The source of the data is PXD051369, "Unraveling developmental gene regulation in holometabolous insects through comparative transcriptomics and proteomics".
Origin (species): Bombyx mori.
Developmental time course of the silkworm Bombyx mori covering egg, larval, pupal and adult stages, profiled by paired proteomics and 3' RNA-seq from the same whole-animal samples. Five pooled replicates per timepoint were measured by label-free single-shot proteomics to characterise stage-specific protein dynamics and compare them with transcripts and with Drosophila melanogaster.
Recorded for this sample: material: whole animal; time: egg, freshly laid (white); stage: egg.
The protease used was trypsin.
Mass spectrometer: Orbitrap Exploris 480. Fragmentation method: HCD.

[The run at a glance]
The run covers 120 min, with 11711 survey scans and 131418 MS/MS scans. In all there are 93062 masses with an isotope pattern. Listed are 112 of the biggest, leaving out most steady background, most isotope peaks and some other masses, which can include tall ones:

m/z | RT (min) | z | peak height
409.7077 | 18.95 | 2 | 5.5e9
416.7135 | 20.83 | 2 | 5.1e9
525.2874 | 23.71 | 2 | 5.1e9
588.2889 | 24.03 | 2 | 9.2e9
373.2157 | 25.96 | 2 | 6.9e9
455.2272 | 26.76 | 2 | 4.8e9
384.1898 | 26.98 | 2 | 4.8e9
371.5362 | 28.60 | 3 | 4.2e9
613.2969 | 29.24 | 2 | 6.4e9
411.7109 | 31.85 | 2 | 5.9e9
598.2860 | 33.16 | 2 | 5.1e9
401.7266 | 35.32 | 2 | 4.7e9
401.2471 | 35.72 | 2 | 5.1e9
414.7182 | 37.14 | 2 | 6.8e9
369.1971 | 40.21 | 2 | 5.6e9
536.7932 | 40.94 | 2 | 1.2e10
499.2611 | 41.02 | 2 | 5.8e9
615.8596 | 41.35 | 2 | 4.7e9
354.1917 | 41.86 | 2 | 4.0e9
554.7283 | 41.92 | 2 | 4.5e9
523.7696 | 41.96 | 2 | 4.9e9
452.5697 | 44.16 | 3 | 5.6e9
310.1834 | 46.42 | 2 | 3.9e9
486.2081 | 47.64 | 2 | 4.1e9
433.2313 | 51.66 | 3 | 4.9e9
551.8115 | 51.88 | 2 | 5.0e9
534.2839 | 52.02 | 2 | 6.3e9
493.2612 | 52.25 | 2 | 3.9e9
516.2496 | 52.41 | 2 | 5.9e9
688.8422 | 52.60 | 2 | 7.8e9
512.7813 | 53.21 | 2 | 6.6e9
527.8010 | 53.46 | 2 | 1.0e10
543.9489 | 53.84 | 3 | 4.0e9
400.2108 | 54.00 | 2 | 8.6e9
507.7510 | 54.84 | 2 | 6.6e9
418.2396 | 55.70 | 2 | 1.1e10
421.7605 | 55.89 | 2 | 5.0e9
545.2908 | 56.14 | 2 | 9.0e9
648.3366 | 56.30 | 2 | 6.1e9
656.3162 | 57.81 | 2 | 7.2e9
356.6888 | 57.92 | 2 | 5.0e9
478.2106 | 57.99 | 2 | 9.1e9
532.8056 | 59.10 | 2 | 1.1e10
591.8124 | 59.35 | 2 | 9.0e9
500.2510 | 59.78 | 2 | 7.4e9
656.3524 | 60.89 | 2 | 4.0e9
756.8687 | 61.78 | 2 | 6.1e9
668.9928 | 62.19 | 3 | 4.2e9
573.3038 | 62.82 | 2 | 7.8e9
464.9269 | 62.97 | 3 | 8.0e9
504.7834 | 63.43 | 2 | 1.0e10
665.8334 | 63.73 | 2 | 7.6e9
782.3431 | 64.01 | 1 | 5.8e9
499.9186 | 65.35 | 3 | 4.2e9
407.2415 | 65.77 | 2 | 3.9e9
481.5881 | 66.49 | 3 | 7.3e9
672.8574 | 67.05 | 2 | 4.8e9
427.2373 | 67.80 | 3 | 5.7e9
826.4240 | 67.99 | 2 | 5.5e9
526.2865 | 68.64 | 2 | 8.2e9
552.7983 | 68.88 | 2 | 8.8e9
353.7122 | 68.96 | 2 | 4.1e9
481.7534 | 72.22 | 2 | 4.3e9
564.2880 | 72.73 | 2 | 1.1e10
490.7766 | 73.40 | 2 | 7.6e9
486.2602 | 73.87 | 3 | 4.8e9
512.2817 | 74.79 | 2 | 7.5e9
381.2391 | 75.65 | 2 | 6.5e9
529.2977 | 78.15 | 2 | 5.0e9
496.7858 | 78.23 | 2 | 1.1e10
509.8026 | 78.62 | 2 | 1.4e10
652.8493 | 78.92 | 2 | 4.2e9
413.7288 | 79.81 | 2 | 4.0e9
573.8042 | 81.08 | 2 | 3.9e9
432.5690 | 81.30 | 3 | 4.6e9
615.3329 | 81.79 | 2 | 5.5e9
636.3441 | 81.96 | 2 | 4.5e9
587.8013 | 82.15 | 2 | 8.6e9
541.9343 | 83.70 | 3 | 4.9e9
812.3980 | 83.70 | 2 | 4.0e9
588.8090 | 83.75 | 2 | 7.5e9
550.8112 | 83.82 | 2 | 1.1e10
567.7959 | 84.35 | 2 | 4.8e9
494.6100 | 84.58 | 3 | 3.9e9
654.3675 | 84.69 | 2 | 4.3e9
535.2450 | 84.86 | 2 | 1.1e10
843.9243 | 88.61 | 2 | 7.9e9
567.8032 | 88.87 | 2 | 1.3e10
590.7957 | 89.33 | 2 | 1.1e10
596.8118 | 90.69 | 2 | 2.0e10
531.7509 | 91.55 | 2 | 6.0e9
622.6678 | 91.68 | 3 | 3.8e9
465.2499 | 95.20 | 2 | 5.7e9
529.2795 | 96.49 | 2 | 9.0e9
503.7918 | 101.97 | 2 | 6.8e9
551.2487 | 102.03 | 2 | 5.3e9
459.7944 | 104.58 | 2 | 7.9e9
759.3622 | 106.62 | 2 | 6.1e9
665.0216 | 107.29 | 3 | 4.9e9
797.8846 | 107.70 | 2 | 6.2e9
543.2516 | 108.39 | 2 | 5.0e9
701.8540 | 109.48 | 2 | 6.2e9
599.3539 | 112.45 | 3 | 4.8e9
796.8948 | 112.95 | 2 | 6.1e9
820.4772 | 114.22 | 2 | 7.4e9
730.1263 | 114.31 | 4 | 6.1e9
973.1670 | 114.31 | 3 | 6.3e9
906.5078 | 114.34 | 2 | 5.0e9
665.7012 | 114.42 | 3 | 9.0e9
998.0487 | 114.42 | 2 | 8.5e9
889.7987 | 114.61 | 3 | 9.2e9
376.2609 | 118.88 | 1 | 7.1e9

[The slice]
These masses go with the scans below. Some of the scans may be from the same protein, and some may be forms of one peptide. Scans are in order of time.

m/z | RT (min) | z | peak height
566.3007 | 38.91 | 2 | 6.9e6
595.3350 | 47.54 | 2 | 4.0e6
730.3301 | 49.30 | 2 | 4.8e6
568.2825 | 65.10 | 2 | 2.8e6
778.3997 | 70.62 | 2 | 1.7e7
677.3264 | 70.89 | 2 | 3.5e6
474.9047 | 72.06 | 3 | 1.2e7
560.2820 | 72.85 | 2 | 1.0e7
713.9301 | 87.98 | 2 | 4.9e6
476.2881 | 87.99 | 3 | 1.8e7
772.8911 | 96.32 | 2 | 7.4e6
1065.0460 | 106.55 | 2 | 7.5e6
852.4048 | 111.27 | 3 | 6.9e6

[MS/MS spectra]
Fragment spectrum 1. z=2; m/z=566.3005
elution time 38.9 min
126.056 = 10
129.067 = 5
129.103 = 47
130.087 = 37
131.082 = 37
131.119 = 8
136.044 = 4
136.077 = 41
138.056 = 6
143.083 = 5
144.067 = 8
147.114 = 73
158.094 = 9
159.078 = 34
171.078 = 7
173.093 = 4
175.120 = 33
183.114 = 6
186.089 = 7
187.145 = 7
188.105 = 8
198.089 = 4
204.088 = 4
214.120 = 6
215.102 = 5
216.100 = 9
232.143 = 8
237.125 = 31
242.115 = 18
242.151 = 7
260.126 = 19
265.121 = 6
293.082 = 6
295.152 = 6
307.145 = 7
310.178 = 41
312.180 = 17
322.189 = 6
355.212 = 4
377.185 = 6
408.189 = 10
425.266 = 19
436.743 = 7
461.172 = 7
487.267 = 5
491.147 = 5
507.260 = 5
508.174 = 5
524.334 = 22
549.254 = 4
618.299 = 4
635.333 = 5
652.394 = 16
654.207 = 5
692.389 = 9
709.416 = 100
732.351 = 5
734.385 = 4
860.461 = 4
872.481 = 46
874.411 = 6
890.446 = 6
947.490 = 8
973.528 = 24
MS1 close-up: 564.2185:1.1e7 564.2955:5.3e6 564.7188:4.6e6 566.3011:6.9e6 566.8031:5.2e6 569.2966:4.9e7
What it could be:
1) SATYGQVIHR, probability 0.99
From: Methanethiol oxidase (A0A8R2R1E9)
Identified fragments: 131.082: a2, 136.077: Y immonium, 158.094: y1-NH3, 159.078: b2, 173.093: int AT, 175.120: y1, 186.089: int GQ, 237.125: int TY-CO, 242.115: b3-H2O, 260.126: b3, 265.121: int TY, 295.152: y2-NH3, 312.180: y2, 355.212: y6++, 425.266: y3, 436.743: y7++, 487.267: y8++, 524.334: y4, 652.394: y5, 692.389: y6-NH3, 709.416: y6, 872.481: y7, 973.528: y8

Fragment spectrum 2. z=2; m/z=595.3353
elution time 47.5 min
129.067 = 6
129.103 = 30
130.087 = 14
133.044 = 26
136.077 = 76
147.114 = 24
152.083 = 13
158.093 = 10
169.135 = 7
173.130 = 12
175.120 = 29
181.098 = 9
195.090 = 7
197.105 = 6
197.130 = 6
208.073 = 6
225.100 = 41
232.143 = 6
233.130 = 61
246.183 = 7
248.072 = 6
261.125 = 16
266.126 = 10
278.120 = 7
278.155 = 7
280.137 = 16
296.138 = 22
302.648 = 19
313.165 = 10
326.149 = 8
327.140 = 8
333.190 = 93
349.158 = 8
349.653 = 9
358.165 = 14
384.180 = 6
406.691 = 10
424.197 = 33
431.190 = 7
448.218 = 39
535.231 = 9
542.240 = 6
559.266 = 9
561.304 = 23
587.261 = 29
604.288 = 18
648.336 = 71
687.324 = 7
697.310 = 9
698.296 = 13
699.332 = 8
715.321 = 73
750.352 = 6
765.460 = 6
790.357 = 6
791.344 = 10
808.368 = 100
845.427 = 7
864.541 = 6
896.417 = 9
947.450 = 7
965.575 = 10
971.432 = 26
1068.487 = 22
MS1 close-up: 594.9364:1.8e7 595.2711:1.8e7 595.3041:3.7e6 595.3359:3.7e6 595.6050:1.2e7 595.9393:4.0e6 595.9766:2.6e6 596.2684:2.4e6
What it could be:
1) SHTVYTGVVVK, probability 0.95
From: Uncharacterized protein (A0A8R2AKM8)
Identified fragments: 129.103: y1-H2O, 130.087: y1-NH3, 136.077: Y immonium, 147.114: y1, 197.105: a2, 225.100: b2, 246.183: y2, 326.149: b3, 765.460: y7, 845.427: b8, 965.575: y9

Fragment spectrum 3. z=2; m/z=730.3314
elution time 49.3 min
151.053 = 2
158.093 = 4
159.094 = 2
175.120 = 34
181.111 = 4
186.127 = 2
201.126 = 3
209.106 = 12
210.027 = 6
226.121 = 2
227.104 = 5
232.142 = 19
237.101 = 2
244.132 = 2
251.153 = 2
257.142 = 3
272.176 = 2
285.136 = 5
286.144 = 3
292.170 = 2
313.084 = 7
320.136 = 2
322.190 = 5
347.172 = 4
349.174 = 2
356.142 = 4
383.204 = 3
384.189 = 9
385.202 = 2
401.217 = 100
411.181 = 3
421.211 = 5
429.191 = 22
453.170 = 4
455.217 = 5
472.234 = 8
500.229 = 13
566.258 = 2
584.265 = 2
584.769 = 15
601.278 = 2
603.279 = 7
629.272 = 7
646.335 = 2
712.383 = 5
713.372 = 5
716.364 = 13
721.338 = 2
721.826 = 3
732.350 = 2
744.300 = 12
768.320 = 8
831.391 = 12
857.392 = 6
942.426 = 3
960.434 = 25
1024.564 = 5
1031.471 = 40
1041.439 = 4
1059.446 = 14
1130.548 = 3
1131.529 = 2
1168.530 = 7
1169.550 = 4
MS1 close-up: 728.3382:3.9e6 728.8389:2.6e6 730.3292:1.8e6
What it could be:
1) SGFHAEDISDPER, probability 0.99
From: Methanethiol oxidase (A0A8R2R1E9)
Identified fragments: 158.093: y1-NH3, 175.120: y1, 181.111: int HA-CO, 201.126: int IS, 209.106: int HA, 227.104: int PE, 257.142: int FH-CO, 285.136: int FH, 383.204: y3-H2O, 384.189: y3-NH3, 401.217: y3, 411.181: b4-H2O, 429.191: b4, 472.234: a5, 500.229: b5, 584.769: y10++, 601.278: a6, 603.279: y5, 629.272: b6, 716.364: y6, 744.300: b7, 831.391: y7, 857.392: b8, 942.426: y8-H2O, 960.434: y8, 1031.471: y9, 1041.439: b10-H2O, 1059.446: b10, 1168.530: y10

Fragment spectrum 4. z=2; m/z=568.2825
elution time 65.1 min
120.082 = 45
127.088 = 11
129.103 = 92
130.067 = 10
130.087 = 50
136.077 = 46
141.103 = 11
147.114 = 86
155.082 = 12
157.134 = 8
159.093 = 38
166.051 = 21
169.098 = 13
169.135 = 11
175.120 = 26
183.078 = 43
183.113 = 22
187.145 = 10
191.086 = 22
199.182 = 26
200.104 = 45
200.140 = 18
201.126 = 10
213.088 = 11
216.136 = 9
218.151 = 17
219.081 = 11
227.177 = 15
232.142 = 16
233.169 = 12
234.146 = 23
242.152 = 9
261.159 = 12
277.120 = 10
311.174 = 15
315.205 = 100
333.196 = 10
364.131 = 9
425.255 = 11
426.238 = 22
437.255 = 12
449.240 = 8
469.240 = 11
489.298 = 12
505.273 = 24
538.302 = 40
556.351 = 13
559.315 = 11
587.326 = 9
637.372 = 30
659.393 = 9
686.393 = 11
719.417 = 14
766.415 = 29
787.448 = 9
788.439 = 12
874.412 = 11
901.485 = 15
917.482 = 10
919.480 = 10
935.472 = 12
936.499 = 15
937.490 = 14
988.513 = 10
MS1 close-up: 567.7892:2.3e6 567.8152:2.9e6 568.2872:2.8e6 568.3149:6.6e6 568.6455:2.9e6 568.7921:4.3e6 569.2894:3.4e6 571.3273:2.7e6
What it could be:
1) M[Oxidation]AEEGGWLVK, probability 0.90
From: Methanethiol oxidase (A0A8R2R1E9)
Identified fragments: 129.103: y1-H2O, 130.087: y1-NH3, 147.114: y1, 155.082: b2-CH4SO, 159.093: W immonium, 191.086: a2, 219.081: b2, 659.393: y6, 788.439: y7, 917.482: y8, 988.513: y9

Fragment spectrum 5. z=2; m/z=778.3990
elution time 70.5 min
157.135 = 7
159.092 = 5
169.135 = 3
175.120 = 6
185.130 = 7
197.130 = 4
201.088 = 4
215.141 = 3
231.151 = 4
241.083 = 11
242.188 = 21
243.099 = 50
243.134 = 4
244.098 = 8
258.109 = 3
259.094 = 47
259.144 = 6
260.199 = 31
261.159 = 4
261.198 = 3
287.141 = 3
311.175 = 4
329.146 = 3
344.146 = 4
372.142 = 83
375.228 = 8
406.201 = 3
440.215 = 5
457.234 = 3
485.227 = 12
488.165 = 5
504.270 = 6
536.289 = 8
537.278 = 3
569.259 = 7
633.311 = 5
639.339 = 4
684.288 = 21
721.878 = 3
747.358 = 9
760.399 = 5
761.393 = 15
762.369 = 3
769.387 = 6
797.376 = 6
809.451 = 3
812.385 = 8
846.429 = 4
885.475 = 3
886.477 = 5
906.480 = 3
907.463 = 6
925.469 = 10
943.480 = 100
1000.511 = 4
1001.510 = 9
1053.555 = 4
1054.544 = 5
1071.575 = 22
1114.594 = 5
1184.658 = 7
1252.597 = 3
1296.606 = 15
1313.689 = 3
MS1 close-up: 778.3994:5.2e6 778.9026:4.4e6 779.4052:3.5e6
What it could be:
1) [Acetyl]-AEELKPVNEEDLK, probability 0.99
From: CRAL-TRIO domain-containing protein (A0A8R2R2K7)
Identified fragments: 169.135: int PV-CO, 197.130: int PV, 215.141: int EL-CO, 241.083: int EE-H2O, 242.188: y2-H2O, 243.099: b2, 243.134: int EL, 259.094: int EE, 260.199: y2, 311.175: int PVN, 344.146: a3, 372.142: b3, 375.228: y3, 440.215: int PVNE, 457.234: a4, 485.227: b4, 488.165: int NEED, 504.270: y4, 536.289: y9++, 569.259: int PVNEE, 633.311: y5, 684.288: int PVNEED, 721.878: y12++, 747.358: y6, 809.451: b7, 846.429: y7, 925.469: y8-H2O, 943.480: y8, 1053.555: y9-H2O, 1054.544: y9-NH3, 1071.575: y9, 1184.658: y10, 1296.606: b11

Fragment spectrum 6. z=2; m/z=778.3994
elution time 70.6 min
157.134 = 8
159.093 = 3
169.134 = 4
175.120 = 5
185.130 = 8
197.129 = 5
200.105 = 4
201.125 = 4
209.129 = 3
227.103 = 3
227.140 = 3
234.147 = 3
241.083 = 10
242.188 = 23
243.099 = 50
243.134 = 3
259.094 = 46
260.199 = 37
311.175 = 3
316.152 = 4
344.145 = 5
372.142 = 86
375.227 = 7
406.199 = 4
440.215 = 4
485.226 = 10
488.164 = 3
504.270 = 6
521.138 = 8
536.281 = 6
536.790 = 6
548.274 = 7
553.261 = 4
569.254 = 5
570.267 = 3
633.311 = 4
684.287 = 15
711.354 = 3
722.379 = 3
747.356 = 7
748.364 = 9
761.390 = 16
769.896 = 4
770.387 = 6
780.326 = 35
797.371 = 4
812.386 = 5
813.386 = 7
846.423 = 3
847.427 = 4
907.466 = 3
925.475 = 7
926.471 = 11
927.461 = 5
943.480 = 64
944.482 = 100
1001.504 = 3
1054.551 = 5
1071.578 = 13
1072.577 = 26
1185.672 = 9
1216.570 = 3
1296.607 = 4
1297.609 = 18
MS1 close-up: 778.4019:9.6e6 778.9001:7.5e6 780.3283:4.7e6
Same precursor as scan 5 and at about the same time. Shared peaks include scan 5's y2, y3, y4, y5, y6, y7, y8 and y9.
What it could be:
1) [Acetyl]-AEELKPVNEEDLK, probability 0.99
From: CRAL-TRIO domain-containing protein (A0A8R2R2K7)
Identified fragments: 169.134: int PV-CO, 197.129: int PV, 241.083: int EE-H2O, 242.188: y2-H2O, 243.099: b2, 243.134: int EL, 259.094: int EE, 260.199: y2, 311.175: int PVN, 344.145: a3, 372.142: b3, 375.227: y3, 440.215: int PVNE, 485.226: b4, 488.164: int NEED, 504.270: y4, 633.311: y5, 684.287: int PVNEED, 747.356: y6, 769.896: precursor-NH3++, 846.423: y7, 925.475: y8-H2O, 943.480: y8, 1054.551: y9-NH3, 1071.578: y9, 1296.607: b11

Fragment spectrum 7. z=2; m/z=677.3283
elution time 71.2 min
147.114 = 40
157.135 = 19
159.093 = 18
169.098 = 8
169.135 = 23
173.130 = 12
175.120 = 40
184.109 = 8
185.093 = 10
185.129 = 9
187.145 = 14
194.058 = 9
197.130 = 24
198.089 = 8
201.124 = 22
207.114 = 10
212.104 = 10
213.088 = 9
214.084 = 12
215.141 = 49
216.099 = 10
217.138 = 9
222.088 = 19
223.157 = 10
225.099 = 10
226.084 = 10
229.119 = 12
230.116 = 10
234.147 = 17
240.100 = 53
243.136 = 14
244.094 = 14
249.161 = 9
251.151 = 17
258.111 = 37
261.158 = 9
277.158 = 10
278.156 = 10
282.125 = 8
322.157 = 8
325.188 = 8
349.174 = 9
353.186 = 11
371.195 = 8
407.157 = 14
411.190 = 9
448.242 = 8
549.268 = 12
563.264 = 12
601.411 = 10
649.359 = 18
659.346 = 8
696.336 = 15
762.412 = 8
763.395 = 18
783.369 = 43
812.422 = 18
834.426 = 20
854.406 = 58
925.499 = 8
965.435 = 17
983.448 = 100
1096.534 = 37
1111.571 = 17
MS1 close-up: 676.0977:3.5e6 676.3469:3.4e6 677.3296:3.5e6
What it could be:
1) QDYLATVDVDSK, probability 0.90
From: Methanethiol oxidase (A0A8R2R1E9)
Identified fragments: 147.114: y1, 216.099: a2, 226.084: b2-H2O, 234.147: y2, 244.094: b2, 349.174: y3, 407.157: b3, 448.242: y4, 563.264: y5, 763.395: y7, 834.426: y8

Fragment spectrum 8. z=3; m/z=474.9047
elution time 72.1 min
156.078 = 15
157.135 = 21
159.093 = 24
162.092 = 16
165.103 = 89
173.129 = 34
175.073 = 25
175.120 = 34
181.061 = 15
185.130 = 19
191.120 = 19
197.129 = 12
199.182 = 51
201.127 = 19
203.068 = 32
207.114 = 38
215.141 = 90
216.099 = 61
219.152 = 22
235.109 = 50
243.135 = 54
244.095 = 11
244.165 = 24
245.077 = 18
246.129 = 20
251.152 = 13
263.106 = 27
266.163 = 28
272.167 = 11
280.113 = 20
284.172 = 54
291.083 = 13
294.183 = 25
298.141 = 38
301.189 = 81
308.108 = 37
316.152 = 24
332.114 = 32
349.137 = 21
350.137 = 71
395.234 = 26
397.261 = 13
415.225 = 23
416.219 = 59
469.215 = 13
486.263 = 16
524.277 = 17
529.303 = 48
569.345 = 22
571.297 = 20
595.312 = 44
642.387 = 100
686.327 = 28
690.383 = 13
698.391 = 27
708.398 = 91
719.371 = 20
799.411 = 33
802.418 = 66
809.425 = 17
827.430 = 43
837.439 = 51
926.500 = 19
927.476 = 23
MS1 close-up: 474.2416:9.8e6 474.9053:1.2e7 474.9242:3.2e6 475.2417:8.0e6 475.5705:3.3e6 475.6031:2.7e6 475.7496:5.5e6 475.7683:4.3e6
What it could be:
1) FSDFVEETALHK, probability 0.99
From: Uncharacterized protein (A0A8R2AKM8)
Identified fragments: 207.114: a2, 235.109: b2, 266.163: y2-H2O, 284.172: y2, 350.137: b3, 397.261: y3, 569.345: y5, 698.391: y6, 809.425: y7-H2O, 827.430: y7, 926.500: y8

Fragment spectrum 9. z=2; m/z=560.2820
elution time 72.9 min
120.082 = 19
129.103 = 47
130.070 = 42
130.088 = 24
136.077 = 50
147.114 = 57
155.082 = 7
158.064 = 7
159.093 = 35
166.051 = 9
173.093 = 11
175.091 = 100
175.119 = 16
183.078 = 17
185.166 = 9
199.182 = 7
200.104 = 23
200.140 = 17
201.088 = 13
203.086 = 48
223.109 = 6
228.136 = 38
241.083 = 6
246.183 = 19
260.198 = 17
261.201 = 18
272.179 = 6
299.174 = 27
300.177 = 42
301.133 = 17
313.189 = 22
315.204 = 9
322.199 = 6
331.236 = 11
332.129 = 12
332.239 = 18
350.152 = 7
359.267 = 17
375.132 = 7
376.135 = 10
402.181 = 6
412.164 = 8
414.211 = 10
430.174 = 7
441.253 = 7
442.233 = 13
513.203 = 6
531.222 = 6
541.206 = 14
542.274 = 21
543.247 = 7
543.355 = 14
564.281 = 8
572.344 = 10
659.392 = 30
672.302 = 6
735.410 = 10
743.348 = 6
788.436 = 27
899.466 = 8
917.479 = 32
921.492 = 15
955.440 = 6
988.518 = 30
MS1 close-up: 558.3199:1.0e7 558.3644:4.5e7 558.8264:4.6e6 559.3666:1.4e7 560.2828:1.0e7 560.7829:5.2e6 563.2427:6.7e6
Compared with scan 4, this peptide measures about 16.00 Da lighter. Shared peaks include that scan's y1, y6, y7, y8 and y9. Shifted by that mass: scan 4's b2 to 203.086.
What it could be:
1) MAEEGGWLVK, probability 0.99
From: Methanethiol oxidase (A0A8R2R1E9)
Identified fragments: 129.103: y1-H2O, 130.088: y1-NH3, 147.114: y1, 159.093: W immonium, 175.091: a2, 203.086: b2, 246.183: y2, 301.133: int GGW, 332.129: b3, 359.267: y3, 430.174: int EGGW, 659.392: y6, 788.436: y7, 899.466: y8-H2O, 917.479: y8, 955.440: b9-H2O, 988.518: y9

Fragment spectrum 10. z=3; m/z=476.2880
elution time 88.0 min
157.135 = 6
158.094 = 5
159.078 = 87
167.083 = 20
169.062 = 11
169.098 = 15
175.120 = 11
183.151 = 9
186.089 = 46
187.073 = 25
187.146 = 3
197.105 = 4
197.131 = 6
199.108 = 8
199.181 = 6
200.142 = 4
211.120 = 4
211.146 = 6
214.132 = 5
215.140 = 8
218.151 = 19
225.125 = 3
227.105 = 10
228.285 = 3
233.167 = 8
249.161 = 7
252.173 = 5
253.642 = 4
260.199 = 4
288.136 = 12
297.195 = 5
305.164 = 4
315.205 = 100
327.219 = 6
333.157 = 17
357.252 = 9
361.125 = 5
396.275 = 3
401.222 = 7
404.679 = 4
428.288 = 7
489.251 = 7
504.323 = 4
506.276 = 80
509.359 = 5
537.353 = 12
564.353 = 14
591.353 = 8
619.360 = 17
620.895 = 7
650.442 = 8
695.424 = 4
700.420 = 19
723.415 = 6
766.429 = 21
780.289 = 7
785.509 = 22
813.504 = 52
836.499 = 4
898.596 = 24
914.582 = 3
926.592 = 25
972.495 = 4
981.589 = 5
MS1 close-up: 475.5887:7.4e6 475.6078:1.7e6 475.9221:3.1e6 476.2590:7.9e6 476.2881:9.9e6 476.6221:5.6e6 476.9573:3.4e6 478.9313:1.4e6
What it could be:
1) DAIGRPIIYIPAK, probability 0.99
From: CRAL-TRIO domain-containing protein (A0A8R2R2K7)
Identified fragments: 159.078: a2, 169.062: b2-H2O, 187.073: b2, 200.142: y2-H2O, 218.151: y2, 297.195: y3-H2O, 315.205: y3, 428.288: y4, 564.353: y10++, 591.353: y5, 620.895: y11++, 695.424: a7, 723.415: b7, 836.499: b8, 914.582: y8
Likely also present: ANFLPSFR (2+), giving 175.120: y1, 186.089: b2, 333.157: b3, 506.276: y4, 619.360: y5, 766.429: y6

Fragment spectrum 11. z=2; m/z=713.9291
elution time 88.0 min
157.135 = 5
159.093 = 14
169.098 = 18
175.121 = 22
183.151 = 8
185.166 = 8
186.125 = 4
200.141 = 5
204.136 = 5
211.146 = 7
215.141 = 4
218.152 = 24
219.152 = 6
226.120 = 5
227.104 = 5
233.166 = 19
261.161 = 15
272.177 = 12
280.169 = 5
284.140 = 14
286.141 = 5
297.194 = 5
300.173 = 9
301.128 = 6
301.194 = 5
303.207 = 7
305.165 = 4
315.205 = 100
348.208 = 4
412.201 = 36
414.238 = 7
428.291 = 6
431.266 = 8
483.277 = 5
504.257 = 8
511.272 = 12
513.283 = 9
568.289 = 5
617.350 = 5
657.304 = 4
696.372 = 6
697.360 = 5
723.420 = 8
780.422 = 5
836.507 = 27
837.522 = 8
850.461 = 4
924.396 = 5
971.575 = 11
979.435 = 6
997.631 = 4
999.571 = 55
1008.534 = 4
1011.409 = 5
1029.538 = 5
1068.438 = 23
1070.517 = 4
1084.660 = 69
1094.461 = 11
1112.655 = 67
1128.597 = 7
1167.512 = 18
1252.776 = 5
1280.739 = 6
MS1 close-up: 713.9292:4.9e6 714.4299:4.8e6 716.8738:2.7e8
The same neutral mass as scan 10, in a different charge state and at about the same time. Recurring here: scan 10's b7, b8, y2, y3 and y4.
What it could be:
1) DAIGRPIIYIPAK, probability 0.99
From: CRAL-TRIO domain-containing protein (A0A8R2R2K7)
Identified fragments: 200.141: y2-H2O, 218.152: y2, 297.194: y3-H2O, 315.205: y3, 428.291: y4, 513.283: b5, 723.420: b7, 836.507: b8, 971.575: a9, 999.571: b9, 1084.660: a10, 1112.655: b10, 1280.739: b12

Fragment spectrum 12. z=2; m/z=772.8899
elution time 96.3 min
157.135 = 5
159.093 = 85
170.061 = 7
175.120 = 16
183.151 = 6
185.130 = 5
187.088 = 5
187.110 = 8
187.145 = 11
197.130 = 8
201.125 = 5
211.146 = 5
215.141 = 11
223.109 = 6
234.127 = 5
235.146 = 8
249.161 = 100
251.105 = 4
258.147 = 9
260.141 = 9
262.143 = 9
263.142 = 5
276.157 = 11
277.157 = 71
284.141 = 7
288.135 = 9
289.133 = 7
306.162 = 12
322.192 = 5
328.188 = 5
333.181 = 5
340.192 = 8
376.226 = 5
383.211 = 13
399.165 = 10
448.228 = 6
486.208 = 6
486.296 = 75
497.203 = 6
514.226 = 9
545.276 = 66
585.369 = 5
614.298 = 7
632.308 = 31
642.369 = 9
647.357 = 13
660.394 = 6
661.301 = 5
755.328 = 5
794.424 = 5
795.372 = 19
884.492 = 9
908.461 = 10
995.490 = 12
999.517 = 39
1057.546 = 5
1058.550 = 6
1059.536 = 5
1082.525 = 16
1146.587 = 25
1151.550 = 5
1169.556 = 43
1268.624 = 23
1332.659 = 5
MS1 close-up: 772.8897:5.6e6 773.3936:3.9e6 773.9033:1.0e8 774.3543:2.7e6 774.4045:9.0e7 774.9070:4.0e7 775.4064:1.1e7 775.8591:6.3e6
What it could be:
1) LYVSSSLYSPWDK, probability 0.99
From: Methanethiol oxidase (A0A8R2R1E9)
Identified fragments: 159.093: W immonium, 187.110: int VS, 201.125: int SL, 223.109: int YS-CO, 235.146: int YV-CO, 249.161: a2, 251.105: int YS, 262.143: y2, 263.142: int YV, 277.157: b2, 284.141: int PW, 376.226: b3, 545.276: y4, 614.298: y5-H2O, 632.308: y5, 795.372: y6, 908.461: y7, 995.490: y8, 1082.525: y9, 1151.550: y10-H2O, 1169.556: y10, 1268.624: y11

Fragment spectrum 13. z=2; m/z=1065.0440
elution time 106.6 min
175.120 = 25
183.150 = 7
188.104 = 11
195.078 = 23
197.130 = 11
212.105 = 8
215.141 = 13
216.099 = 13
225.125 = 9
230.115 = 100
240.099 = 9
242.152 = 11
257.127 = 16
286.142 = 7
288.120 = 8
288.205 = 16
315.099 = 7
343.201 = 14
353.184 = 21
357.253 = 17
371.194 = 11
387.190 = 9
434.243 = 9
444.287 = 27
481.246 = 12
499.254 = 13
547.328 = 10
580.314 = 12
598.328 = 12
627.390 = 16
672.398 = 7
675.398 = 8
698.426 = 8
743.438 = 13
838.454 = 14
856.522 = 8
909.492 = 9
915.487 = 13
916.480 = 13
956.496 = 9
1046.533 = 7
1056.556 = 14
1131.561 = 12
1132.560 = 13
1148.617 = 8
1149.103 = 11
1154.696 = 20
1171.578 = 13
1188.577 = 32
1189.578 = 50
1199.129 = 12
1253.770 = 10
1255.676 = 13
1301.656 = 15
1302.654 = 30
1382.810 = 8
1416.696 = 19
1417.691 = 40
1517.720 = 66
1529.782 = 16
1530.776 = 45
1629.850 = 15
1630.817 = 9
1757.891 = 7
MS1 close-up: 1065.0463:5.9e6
What it could be:
1) ELQQVIDLGSEGC[Carbamidomethyl]APLEIR selected as M+2, probability 0.90
From: Methanethiol oxidase (A0A8R2R1E9)
Identified fragments: 175.120: y1, 215.141: a2, 225.125: b2-H2O, 286.142: int DLG, 288.205: y2, 343.201: a3, 353.184: b3-H2O, 371.194: b3, 387.190: int LGSE, 481.246: b4-H2O, 499.254: b4, 580.314: b5-H2O, 598.328: b5, 627.390: y5, 698.426: y6, 915.487: y8, 1131.561: y10, 1132.560: y10 isotope, 1188.577: y11, 1189.578: y11 isotope, 1301.656: y12, 1302.654: y12 isotope, 1416.696: y13, 1417.691: y13 isotope, 1529.782: y14, 1530.776: y14 isotope

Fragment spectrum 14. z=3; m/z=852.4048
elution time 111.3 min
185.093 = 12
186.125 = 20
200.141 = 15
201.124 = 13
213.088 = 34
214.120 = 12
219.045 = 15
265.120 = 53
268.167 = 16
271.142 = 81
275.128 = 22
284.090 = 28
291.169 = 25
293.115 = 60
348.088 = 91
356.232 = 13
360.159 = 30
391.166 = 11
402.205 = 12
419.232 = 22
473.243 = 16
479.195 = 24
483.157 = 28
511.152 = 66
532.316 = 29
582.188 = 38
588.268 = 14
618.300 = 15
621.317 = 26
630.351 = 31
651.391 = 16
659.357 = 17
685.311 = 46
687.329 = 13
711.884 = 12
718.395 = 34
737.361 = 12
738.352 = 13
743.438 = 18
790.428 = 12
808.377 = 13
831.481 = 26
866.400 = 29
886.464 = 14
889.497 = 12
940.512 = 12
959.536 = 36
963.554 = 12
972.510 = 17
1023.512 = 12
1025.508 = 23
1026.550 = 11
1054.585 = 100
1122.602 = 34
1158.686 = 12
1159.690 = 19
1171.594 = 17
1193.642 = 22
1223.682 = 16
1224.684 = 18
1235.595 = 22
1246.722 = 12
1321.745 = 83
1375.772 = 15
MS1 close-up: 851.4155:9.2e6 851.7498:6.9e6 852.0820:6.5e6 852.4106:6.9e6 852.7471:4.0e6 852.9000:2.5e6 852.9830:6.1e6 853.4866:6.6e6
What it could be:
1) LDPDFLVDFGAEPDGPALPHEM[Oxidation]R selected as M+1, probability 0.45
2) LDPDFLVDFGAEPDGPALP[Oxidation]HEMR selected as M+1, probability 0.05
3) LDPDFLVDFGAEPDGPALPH[Oxidation]EMR selected as M+1, probability 0.05
Localization is not certain.
From: Methanethiol oxidase (A0A8R2R1E9), if the peptide is right
Identified fragments (top candidate): 201.124: a2, 588.268: b5, 618.300: y11++, 621.317: y5-CH4SO, 685.311: y5, 1023.512: y9, 1171.594: y11-CH4SO, 1235.595: y11

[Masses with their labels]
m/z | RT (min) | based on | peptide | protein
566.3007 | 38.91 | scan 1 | SATYGQVIHR | Methanethiol oxidase (A0A8R2R1E9)
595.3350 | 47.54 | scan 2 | SHTVYTGVVVK | Uncharacterized protein (A0A8R2AKM8)
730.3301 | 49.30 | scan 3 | SGFHAEDISDPER | Methanethiol oxidase (A0A8R2R1E9)
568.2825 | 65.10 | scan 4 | M[Oxidation]AEEGGWLVK | Methanethiol oxidase (A0A8R2R1E9)
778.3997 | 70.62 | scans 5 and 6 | [Acetyl]-AEELKPVNEEDLK | CRAL-TRIO domain-containing protein (A0A8R2R2K7)
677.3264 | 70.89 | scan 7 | QDYLATVDVDSK | Methanethiol oxidase (A0A8R2R1E9)
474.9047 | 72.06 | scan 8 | FSDFVEETALHK | Uncharacterized protein (A0A8R2AKM8)
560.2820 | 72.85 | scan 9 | MAEEGGWLVK | Methanethiol oxidase (A0A8R2R1E9)
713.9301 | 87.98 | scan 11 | DAIGRPIIYIPAK | CRAL-TRIO domain-containing protein (A0A8R2R2K7)
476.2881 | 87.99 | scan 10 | DAIGRPIIYIPAK | CRAL-TRIO domain-containing protein (A0A8R2R2K7)
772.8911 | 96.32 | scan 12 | LYVSSSLYSPWDK | Methanethiol oxidase (A0A8R2R1E9)
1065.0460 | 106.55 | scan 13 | ELQQVIDLGSEGC[Carbamidomethyl]APLEIR selected as M+2 | Methanethiol oxidase (A0A8R2R1E9)
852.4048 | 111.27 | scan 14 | LDPDFLVDFGAEPDGPALPHEM[Oxidation]R selected as M+1 (only a guess) | Methanethiol oxidase (A0A8R2R1E9), if the peptide is right

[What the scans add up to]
- Scans 1, 3, 4, 7, 9, 12 and 13: 6 peptides of Methanethiol oxidase (A0A8R2R1E9). These scans cover residues 45-66, 215-227, 241-259, 404-416 and 422-431 of its 480 residues. Scan 14 may belong here too.
- Scans 2 and 8: 2 peptides of Uncharacterized protein (A0A8R2AKM8). These scans cover residues 53-64 and 116-126 of its 206 residues.
- Scans 5, 6, 10 and 11: 2 peptides of CRAL-TRIO domain-containing protein (A0A8R2R2K7). These scans cover residues 2-14 and 90-102 of its 224 residues.